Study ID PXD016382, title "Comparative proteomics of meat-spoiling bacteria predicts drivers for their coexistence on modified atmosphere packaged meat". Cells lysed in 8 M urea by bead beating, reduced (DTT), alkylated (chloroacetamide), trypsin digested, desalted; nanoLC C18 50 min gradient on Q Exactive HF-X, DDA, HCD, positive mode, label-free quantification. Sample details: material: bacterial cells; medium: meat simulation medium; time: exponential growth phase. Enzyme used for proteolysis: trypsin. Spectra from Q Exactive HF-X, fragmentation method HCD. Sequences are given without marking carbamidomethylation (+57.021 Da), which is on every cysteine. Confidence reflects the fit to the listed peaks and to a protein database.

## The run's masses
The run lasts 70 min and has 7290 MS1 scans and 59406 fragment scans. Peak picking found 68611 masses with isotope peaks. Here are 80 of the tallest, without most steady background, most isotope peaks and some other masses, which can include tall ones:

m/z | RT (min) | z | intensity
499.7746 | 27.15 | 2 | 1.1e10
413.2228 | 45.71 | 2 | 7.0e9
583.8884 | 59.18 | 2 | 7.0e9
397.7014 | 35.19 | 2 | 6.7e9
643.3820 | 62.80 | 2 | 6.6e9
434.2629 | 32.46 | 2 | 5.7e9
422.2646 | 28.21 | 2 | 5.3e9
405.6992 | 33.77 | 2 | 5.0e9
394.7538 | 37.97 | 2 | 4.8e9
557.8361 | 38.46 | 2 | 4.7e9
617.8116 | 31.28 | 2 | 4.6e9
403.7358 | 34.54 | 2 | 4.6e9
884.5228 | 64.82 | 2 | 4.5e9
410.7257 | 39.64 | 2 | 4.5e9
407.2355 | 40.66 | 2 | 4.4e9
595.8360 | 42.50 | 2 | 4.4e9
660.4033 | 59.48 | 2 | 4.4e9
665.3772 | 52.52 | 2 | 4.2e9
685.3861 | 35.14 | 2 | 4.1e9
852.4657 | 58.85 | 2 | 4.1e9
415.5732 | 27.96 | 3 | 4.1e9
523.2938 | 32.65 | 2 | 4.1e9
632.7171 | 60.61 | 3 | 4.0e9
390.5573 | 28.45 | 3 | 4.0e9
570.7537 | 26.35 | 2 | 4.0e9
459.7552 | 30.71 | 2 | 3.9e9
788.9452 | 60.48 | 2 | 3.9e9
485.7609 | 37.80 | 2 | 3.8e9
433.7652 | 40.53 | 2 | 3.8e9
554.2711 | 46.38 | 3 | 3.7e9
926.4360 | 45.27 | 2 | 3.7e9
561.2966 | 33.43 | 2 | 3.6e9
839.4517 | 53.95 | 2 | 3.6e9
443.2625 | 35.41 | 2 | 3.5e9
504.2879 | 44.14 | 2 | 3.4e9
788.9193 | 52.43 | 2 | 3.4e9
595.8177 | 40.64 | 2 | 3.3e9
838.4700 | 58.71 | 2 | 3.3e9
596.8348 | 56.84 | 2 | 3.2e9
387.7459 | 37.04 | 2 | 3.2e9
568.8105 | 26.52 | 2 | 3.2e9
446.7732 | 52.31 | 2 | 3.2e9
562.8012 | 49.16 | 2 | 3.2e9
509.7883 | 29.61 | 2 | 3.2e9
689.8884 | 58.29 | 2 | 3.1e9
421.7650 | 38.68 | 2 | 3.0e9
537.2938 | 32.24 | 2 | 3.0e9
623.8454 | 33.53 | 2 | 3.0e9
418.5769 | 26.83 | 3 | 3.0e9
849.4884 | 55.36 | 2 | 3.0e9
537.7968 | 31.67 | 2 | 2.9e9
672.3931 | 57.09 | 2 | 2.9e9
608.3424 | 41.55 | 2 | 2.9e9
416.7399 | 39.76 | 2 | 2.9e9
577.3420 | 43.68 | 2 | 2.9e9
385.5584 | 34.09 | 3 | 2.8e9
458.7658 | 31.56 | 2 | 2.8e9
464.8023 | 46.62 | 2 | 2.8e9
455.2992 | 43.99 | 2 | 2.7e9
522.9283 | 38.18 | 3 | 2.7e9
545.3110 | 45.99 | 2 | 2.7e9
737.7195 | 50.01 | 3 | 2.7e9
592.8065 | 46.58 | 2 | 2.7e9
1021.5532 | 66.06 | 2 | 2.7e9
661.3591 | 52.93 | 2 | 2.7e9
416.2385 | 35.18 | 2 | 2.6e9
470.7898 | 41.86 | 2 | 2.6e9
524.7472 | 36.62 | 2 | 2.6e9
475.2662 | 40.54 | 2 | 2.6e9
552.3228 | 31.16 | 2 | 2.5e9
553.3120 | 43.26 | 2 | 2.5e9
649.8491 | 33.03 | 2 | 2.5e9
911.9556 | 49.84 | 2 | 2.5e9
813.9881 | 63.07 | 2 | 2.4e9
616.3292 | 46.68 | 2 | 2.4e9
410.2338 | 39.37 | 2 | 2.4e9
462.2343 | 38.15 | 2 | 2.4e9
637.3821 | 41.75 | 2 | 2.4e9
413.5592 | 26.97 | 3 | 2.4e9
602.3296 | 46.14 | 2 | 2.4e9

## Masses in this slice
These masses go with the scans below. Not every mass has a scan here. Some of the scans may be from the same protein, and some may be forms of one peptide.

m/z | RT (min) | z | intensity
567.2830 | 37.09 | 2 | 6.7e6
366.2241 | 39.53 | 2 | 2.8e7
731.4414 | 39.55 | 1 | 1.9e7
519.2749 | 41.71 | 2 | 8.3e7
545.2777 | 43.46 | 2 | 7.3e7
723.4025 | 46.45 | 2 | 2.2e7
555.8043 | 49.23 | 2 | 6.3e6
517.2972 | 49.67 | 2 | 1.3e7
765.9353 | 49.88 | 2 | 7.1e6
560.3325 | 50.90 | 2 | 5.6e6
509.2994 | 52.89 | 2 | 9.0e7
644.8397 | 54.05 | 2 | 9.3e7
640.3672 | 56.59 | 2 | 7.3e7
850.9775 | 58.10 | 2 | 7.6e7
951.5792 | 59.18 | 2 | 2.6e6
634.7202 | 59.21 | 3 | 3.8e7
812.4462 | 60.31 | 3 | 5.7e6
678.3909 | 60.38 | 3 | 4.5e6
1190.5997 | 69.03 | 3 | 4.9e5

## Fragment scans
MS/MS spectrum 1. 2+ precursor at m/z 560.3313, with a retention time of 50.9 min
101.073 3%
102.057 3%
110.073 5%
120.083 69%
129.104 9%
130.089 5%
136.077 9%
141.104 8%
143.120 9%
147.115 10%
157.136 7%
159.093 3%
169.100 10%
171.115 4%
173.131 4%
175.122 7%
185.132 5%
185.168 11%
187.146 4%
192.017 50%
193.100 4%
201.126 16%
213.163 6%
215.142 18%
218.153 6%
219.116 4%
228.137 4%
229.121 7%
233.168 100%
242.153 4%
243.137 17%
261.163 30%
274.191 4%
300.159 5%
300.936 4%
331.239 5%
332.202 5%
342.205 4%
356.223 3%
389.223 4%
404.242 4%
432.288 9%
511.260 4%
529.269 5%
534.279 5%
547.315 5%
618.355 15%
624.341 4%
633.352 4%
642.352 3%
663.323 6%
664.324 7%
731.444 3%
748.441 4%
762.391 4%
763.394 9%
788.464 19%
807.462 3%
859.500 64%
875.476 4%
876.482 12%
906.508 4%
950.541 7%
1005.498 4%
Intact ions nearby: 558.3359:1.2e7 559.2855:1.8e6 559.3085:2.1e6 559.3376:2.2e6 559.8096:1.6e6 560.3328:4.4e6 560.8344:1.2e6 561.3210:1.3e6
Ranking:
1) FIAGIADTLAK	99%
Source protein: Oxidoreductase (CNY62_09315, A0A1D2LFT8)
Explained peaks:
mz,ion
120.08,imm. F
129.10,y1-H2O
130.09,y1-NH3
143.12,internal GI-CO
147.12,y1
157.14,internal IA-CO
171.12,internal GI
185.13,internal IA
187.15,internal TL-CO
201.13,y2-NH3
215.14,internal TL
218.15,y2
233.17,a2
242.15,internal IAG
261.16,b2
300.16,internal IAD
331.24,y3
332.20,b3
389.22,b4
432.29,y4
547.32,y5
618.36,y6
731.44,y7
788.46,y8
859.50,y9

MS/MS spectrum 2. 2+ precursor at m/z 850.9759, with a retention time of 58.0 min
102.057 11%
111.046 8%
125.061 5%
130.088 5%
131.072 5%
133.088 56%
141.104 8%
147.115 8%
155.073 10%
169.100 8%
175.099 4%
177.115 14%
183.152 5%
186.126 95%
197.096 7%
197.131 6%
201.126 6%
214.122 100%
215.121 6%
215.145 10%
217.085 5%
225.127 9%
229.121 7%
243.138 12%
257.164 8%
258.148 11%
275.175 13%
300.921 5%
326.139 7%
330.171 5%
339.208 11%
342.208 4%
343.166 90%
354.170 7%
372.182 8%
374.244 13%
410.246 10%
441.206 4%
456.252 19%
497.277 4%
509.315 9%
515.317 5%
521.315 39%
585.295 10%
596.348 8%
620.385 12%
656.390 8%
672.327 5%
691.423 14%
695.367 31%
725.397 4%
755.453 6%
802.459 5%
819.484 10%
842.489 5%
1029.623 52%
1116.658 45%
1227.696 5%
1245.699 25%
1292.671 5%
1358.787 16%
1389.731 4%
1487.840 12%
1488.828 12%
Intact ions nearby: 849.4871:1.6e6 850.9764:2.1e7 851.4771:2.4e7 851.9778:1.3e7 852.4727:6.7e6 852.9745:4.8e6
Ranking:
1) NVELESPIQAVFVQK	99%
Source protein: Fe-S cluster assembly protein SufD (sufD, A0A1D2LDN5)
Explained peaks:
mz,ion
102.06,imm. E
130.09,y1-NH3
147.12,y1
186.13,a2
197.10,b2-NH3
201.13,internal VE-CO
214.12,b2
217.09,internal ES
225.13,internal EL-H2O
229.12,internal VE
243.14,internal EL
257.16,y2-H2O
258.15,y2-NH3
275.18,y2
326.14,b3-NH3
330.17,internal LES
339.21,internal PIQ
342.21,internal VEL
343.17,b3
354.17,internal ELE-H2O
372.18,internal ELE
374.24,y3
410.25,y7++
456.25,b4
509.32,internal PIQAV
515.32,y9++
521.32,y4
585.30,b5
620.39,y5
656.39,internal PIQAVF
672.33,b6
691.42,y6
802.46,y7-NH3
819.48,y7
1029.62,y9
1116.66,y10
1227.70,y11-H2O
1245.70,y11
1358.79,y12
1487.84,y13

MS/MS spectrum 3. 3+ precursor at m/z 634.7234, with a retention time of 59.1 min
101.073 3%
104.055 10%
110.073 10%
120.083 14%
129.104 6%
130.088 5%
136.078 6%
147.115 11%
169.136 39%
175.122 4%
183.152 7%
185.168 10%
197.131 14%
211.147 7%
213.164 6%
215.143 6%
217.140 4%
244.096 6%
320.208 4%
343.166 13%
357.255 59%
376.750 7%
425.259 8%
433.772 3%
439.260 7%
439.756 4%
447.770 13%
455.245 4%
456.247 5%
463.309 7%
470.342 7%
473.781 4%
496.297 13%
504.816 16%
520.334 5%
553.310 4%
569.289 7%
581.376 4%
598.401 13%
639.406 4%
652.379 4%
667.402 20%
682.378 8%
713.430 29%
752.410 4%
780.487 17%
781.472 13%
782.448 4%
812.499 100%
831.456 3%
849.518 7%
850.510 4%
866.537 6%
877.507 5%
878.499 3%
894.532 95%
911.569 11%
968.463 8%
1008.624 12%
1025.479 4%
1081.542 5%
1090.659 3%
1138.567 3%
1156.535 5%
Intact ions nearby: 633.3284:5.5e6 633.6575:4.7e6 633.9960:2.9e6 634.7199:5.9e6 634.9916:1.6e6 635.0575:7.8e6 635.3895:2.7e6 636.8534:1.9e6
Ranking:
1) LVIHGFLNPVVDQLPIK	99%
Source protein: Fe-S cluster assembly protein SufD (sufD, A0A1D2LDN5)
Explained peaks:
mz,ion
101.07,imm. Q
110.07,imm. H
120.08,imm. F
129.10,y1-H2O
130.09,y1-NH3
147.12,y1
169.14,internal PV-CO
183.15,internal LP-CO
185.17,a2
197.13,internal PV
211.15,internal LP
213.16,b2
244.10,internal DQ
343.17,internal VDQ
357.26,y3
439.26,b8-NH3++
447.77,b8++
455.25,internal IHGF
463.31,b4
470.34,y4
496.30,b9++
504.82,y9++
520.33,b5
581.38,y5-NH3
598.40,y5
639.41,a6
652.38,internal PVVDQL
667.40,b6
713.43,y6
780.49,b7
812.50,y7
866.54,a8
877.51,b8-NH3
894.53,b8
911.57,y8
1008.62,y9
1090.66,b10

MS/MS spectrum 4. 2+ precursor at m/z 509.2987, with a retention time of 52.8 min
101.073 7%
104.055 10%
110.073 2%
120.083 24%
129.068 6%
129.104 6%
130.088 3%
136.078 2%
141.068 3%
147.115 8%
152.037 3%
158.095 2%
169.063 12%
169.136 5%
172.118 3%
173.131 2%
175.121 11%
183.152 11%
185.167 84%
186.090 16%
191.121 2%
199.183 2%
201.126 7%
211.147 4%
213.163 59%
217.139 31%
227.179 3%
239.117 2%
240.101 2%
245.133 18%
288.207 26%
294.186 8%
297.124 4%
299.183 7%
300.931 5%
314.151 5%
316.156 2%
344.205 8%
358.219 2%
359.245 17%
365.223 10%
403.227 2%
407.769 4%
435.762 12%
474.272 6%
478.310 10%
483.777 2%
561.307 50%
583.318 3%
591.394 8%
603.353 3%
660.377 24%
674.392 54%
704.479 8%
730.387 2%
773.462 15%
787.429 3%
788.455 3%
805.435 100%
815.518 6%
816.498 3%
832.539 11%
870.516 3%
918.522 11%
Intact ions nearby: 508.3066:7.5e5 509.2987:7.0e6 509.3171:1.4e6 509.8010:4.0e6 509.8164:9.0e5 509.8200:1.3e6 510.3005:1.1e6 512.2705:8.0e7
Ranking:
1) VLMLSDLAR	98%
Source protein: Fe-S cluster assembly protein SufD (sufD, A0A1D2LDN5)
Explained peaks:
mz,ion
104.06,imm. M
158.10,y1-NH3
173.13,internal LS-CO
175.12,y1
185.17,a2
201.13,internal LS
213.16,b2
217.14,internal LM-CO
245.13,internal LM
316.16,internal LSD
344.21,b3
358.22,internal LML
359.25,y3
474.27,y4
561.31,y5
674.39,y6
787.43,y7-H2O
805.44,y7
918.52,y8
Probable second peptide in the scan: GQQLLLAFK, 2+, precursor 509.32. Ions: y1 147.12, b2 186.09, y2 294.19, b3 314.15, y3 365.22, y4 478.31, y5 591.39, y6 704.48, y7 832.54

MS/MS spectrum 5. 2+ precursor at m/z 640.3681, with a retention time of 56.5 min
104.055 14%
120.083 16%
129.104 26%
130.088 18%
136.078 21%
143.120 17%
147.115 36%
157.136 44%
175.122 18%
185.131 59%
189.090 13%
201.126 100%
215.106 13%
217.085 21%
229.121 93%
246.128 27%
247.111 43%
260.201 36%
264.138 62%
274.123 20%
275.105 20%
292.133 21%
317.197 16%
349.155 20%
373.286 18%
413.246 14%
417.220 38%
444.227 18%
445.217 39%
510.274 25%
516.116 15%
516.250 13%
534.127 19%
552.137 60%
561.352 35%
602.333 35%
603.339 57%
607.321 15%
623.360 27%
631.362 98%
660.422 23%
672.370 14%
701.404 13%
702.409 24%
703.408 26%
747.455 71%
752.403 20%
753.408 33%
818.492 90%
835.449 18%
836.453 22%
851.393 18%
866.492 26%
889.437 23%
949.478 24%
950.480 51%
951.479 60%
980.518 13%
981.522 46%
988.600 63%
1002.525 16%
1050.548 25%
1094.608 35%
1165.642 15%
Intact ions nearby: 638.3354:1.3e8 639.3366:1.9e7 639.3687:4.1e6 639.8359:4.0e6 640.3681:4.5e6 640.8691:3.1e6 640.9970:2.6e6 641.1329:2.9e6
Ranking:
1) QYGLASVGMILK	99%
Source protein: Fe-S cluster assembly protein SufD (sufD, A0A1D2LDN5)
Explained peaks:
mz,ion
104.06,imm. M
129.10,y1-H2O
130.09,y1-NH3
136.08,imm. Y
147.12,y1
260.20,y2
264.14,a2
274.12,b2-H2O
275.11,b2-NH3
292.13,b2
349.16,b3
373.29,y3
444.23,b4-H2O
445.22,b4-NH3
516.25,b5-NH3
561.35,y5
631.36,parent-H2O++
660.42,y6
747.46,y7
818.49,y8
889.44,b9-H2O
988.60,y10
1002.53,b10-H2O
Probable second peptide in the scan: LALDLEIATYR, 2+, precursor 639.37. Ions: y1 175.12, b2 185.13, b4 413.25, y4 510.27, y5 623.36, y6 752.40, y8 980.52

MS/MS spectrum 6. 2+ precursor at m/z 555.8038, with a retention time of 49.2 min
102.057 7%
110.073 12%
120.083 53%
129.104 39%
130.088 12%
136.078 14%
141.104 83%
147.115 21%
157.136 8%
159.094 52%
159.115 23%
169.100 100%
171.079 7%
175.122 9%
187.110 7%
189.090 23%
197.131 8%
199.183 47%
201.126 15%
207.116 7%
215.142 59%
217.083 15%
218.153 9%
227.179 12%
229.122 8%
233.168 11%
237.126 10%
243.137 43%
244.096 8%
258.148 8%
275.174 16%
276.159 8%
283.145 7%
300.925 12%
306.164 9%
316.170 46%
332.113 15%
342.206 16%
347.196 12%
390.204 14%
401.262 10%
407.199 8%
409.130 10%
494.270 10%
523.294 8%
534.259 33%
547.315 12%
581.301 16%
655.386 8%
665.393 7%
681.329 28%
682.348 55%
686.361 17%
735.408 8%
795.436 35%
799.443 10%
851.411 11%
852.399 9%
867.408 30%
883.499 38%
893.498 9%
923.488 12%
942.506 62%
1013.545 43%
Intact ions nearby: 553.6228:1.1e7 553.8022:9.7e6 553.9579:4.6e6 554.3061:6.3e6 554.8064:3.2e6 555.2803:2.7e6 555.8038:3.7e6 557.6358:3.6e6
Ranking:
1) PAFITSFAEK	99%
Source protein: Fe-S cluster assembly protein SufD (sufD, A0A1D2LDN5)
Explained peaks:
mz,ion
102.06,imm. E
120.08,imm. F
129.10,y1-H2O
130.09,y1-NH3
141.10,a2
147.12,y1
169.10,b2
171.08,internal TS-H2O
189.09,internal TS
197.13,internal IT-H2O
215.14,internal IT
258.15,y2-H2O
276.16,y2
316.17,b3
347.20,y3
407.20,internal TSFA
494.27,y4
581.30,y5
682.35,y6
795.44,y7
942.51,y8
1013.55,y9

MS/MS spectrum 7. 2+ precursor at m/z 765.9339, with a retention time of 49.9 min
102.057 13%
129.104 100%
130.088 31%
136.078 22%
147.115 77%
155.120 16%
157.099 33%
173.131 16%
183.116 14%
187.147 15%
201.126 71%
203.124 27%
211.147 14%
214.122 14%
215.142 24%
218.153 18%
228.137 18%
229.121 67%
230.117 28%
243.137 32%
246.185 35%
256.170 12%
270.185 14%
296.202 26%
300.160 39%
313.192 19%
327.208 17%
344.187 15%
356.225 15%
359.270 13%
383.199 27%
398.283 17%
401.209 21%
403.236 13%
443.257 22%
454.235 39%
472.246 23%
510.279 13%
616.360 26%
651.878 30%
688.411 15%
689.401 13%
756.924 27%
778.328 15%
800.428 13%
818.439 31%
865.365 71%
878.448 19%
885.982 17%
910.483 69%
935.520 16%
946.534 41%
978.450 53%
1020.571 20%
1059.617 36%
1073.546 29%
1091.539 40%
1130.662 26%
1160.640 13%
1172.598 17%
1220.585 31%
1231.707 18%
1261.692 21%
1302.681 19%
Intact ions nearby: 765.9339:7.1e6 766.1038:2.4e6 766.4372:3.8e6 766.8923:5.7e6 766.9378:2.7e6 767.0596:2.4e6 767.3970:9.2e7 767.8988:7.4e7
Ranking:
1) DLATALKENSELVK	99%
Source protein: Fe-S cluster assembly protein SufD (sufD, A0A1D2LDN5)
Explained peaks:
mz,ion
102.06,imm. E
129.10,y1-H2O
130.09,y1-NH3
147.12,y1
201.13,a2
215.14,internal EL-CO
229.12,b2
243.14,internal EL
246.19,y2
300.16,b3
359.27,y3
383.20,b4-H2O
401.21,b4
454.24,b5-H2O
472.25,b5
616.36,y11++
651.88,y12++
756.92,parent-H2O++
800.43,y7-H2O
818.44,y7
946.53,y8
1059.62,y9
1130.66,y10
1172.60,b11
1231.71,y11

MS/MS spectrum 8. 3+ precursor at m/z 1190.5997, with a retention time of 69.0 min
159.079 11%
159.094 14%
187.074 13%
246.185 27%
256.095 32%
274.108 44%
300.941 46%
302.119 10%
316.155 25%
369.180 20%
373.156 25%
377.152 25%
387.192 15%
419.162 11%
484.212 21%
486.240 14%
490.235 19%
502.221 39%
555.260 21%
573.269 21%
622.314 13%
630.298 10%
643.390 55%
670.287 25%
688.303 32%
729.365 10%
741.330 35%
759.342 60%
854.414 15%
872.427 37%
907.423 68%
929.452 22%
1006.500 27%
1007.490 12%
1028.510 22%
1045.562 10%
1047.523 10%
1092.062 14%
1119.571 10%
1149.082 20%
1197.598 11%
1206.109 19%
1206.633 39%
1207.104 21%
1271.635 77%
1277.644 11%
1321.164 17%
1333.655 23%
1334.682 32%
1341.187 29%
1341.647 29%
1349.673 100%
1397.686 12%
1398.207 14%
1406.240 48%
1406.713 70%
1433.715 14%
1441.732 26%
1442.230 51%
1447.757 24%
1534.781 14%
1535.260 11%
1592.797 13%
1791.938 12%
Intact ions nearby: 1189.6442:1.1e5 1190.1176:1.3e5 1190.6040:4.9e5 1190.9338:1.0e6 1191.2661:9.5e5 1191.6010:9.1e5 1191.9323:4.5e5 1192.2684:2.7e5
Ranking:
1) DASLDWALGVMNNGNTVINHLTNLVGNNSSSDVK	99%
Source protein: Fe-S cluster assembly protein SufD (sufD, A0A1D2LDN5)
Explained peaks:
mz,ion
159.08,a2
159.09,imm. W
187.07,b2
246.19,y2
256.10,b3-H2O
274.11,b3
302.12,internal DW
316.16,internal SLD
369.18,b4-H2O
373.16,internal DWA
387.19,b4
484.21,b5-H2O
486.24,internal LDWA
502.22,b5
622.31,y6
670.29,b6-H2O
688.30,b6
741.33,b7-H2O
759.34,b7
854.41,b8-H2O
872.43,b8
907.42,y9
929.45,b9
1006.50,y10
1028.51,b10
1092.06,y21++
1119.57,y11
1149.08,y22++
1197.60,y23-NH3++
1206.11,y23++
1271.64,y24++
1321.16,y25++
1334.68,y13
1341.19,y26-NH3++
1349.67,y26++
1406.24,y27++
1441.73,y28++
1442.23,y28++ M+1
1447.76,y14
1534.78,y29++

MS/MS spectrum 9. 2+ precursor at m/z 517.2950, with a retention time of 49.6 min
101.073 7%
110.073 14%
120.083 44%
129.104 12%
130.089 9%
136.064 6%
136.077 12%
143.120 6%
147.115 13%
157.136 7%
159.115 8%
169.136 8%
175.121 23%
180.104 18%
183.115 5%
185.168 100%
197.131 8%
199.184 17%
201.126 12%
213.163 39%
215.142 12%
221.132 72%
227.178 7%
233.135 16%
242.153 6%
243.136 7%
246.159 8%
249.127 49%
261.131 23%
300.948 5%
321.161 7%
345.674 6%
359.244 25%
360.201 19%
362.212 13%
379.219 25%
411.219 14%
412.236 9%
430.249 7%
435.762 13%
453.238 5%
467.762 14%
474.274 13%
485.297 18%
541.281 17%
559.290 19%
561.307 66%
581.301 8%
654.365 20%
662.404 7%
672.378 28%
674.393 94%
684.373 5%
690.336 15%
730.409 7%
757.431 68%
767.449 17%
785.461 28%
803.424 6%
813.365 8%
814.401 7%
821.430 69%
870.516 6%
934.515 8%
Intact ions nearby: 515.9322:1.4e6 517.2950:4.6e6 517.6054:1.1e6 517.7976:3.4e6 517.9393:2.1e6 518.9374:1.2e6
Against scan 4, this peptide measures about 15.99 Da heavier. Shared peaks include scan 4's b2, y1, y3, y4, y5 and y6. Shifted by that mass: scan 4's b3 to 360.20, y7 to 821.43, y8 to 934.52.
Ranking:
1) VLM[Oxidation]LSDLAR	99%
Source protein: Fe-S cluster assembly protein SufD (sufD, A0A1D2LDN5)
Explained peaks:
mz,ion
175.12,y1
185.17,a2
213.16,b2
246.16,y2
359.24,y3
360.20,b3
379.22,y7-CH4SO++
411.22,y7++
435.76,y8-CH4SO++
467.76,y8++
474.27,y4
485.30,parent-CH4SO++
561.31,y5
674.39,y6
757.43,y7-CH4SO
803.42,y7-H2O
821.43,y7
870.52,y8-CH4SO
934.52,y8

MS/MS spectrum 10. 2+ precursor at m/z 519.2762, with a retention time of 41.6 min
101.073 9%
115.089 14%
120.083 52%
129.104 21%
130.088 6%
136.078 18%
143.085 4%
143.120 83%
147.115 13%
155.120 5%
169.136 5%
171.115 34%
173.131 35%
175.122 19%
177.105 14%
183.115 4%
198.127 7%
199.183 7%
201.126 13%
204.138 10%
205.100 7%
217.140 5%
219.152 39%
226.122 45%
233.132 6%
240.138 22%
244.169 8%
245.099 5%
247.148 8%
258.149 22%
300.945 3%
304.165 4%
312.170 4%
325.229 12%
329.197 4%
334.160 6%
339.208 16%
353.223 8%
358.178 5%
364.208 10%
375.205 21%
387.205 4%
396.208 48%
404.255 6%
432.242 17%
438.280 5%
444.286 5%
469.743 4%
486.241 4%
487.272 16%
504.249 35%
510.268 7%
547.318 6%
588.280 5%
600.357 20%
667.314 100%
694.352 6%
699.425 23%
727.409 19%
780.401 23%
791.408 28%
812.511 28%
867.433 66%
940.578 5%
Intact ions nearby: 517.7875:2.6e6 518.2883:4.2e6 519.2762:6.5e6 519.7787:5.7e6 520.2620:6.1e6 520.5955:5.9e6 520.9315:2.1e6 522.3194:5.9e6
Ranking:
1) GLSLYEAER	99%
Source protein: Fe-S cluster assembly protein SufD (sufD, A0A1D2LDN5)
Explained peaks:
mz,ion
136.08,imm. Y
143.12,a2
171.12,b2
173.13,internal LS-CO
175.12,y1
183.12,internal LS-H2O
201.13,internal LS
240.14,b3-H2O
258.15,b3
304.17,y2
334.16,y5++
353.22,b4-H2O
358.18,y3-NH3
375.21,y3
486.24,y4-H2O
504.25,y4
510.27,parent-H2O++
667.31,y5
780.40,y6
867.43,y7

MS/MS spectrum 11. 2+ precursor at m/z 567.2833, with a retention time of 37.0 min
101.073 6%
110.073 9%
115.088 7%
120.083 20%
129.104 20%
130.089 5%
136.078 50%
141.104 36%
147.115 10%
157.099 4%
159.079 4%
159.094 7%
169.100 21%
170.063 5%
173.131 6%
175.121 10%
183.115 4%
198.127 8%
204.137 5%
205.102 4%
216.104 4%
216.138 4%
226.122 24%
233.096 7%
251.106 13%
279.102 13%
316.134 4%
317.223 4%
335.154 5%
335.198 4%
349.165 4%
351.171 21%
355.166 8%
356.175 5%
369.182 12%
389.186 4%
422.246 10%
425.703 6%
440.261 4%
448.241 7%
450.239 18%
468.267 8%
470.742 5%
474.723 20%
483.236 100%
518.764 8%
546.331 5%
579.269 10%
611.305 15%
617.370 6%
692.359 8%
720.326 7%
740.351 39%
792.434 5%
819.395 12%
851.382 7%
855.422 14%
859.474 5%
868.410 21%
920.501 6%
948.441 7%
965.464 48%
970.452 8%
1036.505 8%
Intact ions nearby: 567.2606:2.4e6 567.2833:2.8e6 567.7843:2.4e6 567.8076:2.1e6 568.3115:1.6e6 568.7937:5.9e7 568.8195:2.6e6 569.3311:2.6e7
Ranking:
1) PAPQEYLCR	99%
Source protein: Oxidoreductase (CNY62_09315, A0A1D2LFT8)
Explained peaks:
mz,ion
101.07,imm. Q
136.08,imm. Y
141.10,a2
169.10,b2
175.12,y1
198.13,internal PQ-CO
226.12,internal PQ
335.15,y2
355.17,internal PQE
425.70,y6-H2O++
448.24,y3
474.72,y7-NH3++
483.24,y7++
611.31,y4
740.35,y5
851.38,y6-NH3
868.41,y6
948.44,y7-NH3
965.46,y7
1036.51,y8

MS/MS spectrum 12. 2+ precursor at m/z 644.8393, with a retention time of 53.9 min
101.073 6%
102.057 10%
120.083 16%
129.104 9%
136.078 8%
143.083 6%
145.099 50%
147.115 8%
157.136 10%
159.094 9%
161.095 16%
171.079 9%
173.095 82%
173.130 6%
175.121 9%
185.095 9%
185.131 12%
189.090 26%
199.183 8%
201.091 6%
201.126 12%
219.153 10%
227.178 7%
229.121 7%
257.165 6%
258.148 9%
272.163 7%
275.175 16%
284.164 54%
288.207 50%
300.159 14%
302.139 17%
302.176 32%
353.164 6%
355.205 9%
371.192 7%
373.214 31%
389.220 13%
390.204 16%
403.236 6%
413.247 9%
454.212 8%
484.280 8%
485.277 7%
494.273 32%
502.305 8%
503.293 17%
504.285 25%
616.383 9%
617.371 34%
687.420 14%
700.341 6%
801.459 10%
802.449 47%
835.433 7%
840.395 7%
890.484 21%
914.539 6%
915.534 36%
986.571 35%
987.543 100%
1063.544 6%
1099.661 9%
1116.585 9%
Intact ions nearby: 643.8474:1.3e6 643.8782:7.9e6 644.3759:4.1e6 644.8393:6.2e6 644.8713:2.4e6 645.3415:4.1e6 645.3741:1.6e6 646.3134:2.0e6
Ranking:
1) TAEPSWLTDLR	99%
Source protein: Fe-S cluster assembly protein SufD (sufD, A0A1D2LDN5)
Explained peaks:
mz,ion
102.06,imm. E
145.10,a2
159.09,imm. W
173.10,b2
175.12,y1
288.21,y2
302.14,b3
403.24,y3
494.27,y8++
504.29,y4
617.37,y5
700.34,internal PSWLTD
890.48,y7
987.54,y8
1116.59,y9
Probable second peptide in the scan: TSLAIDAIINQK, 2+, precursor 643.88. Ions: y1 147.12, b2 189.09, y2 275.18, b3 302.18, b4 373.21, y3 389.22, y4 502.31, y7 801.46, y8 914.54

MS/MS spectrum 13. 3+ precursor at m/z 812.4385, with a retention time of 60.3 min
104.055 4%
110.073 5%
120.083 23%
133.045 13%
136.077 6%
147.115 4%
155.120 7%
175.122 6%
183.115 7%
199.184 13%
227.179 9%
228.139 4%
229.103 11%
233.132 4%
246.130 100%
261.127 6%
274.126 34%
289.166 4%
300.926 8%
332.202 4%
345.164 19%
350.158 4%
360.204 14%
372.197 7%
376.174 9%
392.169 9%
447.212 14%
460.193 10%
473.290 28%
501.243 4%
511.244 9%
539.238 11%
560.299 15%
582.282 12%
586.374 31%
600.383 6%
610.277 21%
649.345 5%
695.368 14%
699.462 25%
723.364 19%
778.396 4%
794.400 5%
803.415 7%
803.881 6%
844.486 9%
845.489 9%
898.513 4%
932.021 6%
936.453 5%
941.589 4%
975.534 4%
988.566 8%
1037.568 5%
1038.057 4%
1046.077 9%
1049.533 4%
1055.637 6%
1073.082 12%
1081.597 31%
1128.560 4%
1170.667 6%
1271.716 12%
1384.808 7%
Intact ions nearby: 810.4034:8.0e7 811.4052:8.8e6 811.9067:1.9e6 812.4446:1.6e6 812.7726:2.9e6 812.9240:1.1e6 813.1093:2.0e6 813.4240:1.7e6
Ranking:
1) CLADLNLNHLTDNELLIIANR	99%
Source protein: Oxidoreductase (CNY62_09315, A0A1D2LFT8)
Explained peaks:
mz,ion
110.07,imm. H
133.05,a1
175.12,y1
199.18,internal LL-CO
227.18,internal LL
228.14,internal LN
246.13,a2
274.13,b2
289.17,y2
345.16,b3
360.20,y3
460.19,b4
473.29,y4
586.37,y5
699.46,y6
803.88,b14-NH3++
932.02,y16++
941.59,y8
988.57,y17++
1037.57,y18-NH3++
1046.08,y18++
1055.64,y9
1073.08,y19-NH3++
1081.60,y19++
1170.67,y10
1271.72,y11
1384.81,y12

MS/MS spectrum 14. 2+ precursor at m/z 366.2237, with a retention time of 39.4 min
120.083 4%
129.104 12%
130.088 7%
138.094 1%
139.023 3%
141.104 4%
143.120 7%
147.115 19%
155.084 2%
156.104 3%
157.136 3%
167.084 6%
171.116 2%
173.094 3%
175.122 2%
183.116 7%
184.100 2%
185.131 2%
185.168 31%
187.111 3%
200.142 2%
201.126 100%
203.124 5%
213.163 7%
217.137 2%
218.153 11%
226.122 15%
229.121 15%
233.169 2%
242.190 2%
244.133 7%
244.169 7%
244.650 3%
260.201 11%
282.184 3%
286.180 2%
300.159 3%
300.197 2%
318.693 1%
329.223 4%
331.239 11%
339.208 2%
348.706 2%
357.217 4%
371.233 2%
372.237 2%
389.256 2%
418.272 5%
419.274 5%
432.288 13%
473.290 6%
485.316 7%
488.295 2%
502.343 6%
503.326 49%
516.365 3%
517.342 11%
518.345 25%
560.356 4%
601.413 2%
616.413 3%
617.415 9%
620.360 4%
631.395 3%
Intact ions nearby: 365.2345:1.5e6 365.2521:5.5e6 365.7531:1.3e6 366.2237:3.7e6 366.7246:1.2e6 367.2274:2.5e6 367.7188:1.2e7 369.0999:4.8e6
Relative to scan 7, this peptide measures about 799.42 Da lighter. Shared peaks include that scan's b2, b3 and y1. Shifted by that mass: that scan's y9 to 260.20 (y2 here), y10 to 331.24 (y3 here), y11 to 432.29 (y4 here).
Ranking:
1) DLATALK	95%
Source protein: Fe-S cluster assembly protein SufD (sufD, A0A1D2LDN5)
Explained peaks:
mz,ion
129.10,y1-H2O
130.09,y1-NH3
147.12,y1
155.08,internal AT-H2O
157.14,internal LA-CO
173.09,internal AT
185.13,internal LA
201.13,a2
226.12,internal ATA-H2O
229.12,b2
242.19,y2-H2O
244.13,internal ATA
260.20,y2
286.18,internal LAT
300.16,b3
300.20,y6-NH3++
331.24,y3
357.22,parent-H2O++
432.29,y4
485.32,y5-H2O
503.33,y5
616.41,y6

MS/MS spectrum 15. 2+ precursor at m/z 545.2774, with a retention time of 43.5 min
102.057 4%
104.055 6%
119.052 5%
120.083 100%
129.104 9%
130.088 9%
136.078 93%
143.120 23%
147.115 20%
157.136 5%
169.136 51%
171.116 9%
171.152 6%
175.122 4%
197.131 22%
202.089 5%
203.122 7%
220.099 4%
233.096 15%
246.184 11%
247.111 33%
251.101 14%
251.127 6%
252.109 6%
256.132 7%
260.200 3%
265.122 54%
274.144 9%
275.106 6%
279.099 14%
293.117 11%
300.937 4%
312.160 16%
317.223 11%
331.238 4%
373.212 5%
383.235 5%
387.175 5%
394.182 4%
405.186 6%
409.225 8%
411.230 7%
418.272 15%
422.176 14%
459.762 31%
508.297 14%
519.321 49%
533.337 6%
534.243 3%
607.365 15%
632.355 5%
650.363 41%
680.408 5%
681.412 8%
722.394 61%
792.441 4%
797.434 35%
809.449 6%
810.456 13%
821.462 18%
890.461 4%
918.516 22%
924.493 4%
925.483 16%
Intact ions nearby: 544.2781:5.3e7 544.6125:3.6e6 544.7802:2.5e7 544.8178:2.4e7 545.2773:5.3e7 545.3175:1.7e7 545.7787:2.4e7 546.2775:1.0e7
Ranking:
1) EYFMTTAVK	99%
Source protein: Fe-S cluster assembly protein SufD (sufD, A0A1D2LDN5)
Explained peaks:
mz,ion
102.06,a1
104.06,imm. M
120.08,imm. F
129.10,y1-H2O
130.09,y1-NH3
136.08,imm. Y
143.12,internal AV-CO
147.12,y1
171.12,internal AV
233.10,internal MT
246.18,y2
256.13,internal TTA-H2O
265.12,a2
274.14,internal TTA
275.11,b2-H2O
293.12,b2
317.22,y3
373.21,internal TTAV
405.19,internal MTTA
418.27,y4
422.18,b3-H2O
519.32,y5
632.36,y6-H2O
650.36,y6
797.43,y7

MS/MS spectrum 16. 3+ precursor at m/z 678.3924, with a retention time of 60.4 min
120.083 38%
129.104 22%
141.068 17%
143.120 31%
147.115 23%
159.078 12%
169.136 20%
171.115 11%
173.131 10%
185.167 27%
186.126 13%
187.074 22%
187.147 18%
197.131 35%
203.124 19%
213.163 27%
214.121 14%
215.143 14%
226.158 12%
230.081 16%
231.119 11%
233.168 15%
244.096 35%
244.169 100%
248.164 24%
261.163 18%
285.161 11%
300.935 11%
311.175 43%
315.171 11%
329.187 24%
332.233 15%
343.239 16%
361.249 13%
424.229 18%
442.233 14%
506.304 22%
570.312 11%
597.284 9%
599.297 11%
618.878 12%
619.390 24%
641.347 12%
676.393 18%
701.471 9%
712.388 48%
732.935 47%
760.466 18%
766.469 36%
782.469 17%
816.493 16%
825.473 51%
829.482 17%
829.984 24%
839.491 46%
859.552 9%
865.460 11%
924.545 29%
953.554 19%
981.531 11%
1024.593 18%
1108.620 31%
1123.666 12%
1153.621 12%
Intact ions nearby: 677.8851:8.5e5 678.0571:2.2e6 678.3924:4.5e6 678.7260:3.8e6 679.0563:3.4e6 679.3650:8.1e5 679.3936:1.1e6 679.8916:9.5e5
Ranking:
1) LTAFHAALVN[Deamidated]GGLFIYVPK as its M+1 isotope	90%
Source protein: Fe-S cluster assembly protein SufD (sufD, A0A1D2LDN5)
Explained peaks:
mz,ion
120.08,imm. F
129.10,y1-H2O
147.12,y1
187.15,a2
197.13,b2-H2O
215.14,b2
226.16,y2-H2O
230.08,internal N[Deamidated]GG
244.17,y2
343.24,y3
424.23,internal FIY
506.30,y4
570.31,b5
619.39,y5
641.35,b6
712.39,b7
825.47,b8
924.55,b9
1108.62,y10
1153.62,b12

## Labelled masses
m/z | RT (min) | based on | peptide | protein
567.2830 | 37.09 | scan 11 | PAPQEYLCR | Oxidoreductase (A0A1D2LFT8)
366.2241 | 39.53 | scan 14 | DLATALK | sufD
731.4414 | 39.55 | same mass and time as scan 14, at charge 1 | DLATALK | sufD
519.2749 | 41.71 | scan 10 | GLSLYEAER | sufD
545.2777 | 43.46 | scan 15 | EYFMTTAVK | sufD
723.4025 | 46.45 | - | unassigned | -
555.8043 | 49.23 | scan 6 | PAFITSFAEK | sufD
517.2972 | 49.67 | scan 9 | VLM[Oxidation]LSDLAR | sufD
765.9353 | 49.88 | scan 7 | DLATALKENSELVK | sufD
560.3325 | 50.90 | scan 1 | FIAGIADTLAK | Oxidoreductase (A0A1D2LFT8)
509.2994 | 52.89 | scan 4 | VLMLSDLAR | sufD
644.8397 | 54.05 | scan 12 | TAEPSWLTDLR | sufD
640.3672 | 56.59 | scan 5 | QYGLASVGMILK | sufD
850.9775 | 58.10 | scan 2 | NVELESPIQAVFVQK | sufD
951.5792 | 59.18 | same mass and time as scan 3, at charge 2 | LVIHGFLNPVVDQLPIK | sufD
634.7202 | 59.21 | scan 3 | LVIHGFLNPVVDQLPIK | sufD
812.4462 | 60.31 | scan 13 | CLADLNLNHLTDNELLIIANR | Oxidoreductase (A0A1D2LFT8)
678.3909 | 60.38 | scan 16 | LTAFHAALVN[Deamidated]GGLFIYVPK as its M+1 isotope | sufD
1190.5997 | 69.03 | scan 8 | DASLDWALGVMNNGNTVINHLTNLVGNNSSSDVK | sufD

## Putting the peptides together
- Scans 1, 11 and 13: 3 peptides of Oxidoreductase (CNY62_09315, A0A1D2LFT8). These scans cover residues 9-17, 167-177 and 310-330 of its 362 residues.
- Scans 2, 3, 4, 5, 6, 7, 8, 9, 10, 12, 14, 15 and 16: 12 peptides of Fe-S cluster assembly protein SufD (sufD, A0A1D2LDN5). These scans cover residues 11-31, 117-139, 145-178, 254-287, 306-317, 350-358 and 395-420 of its 436 residues.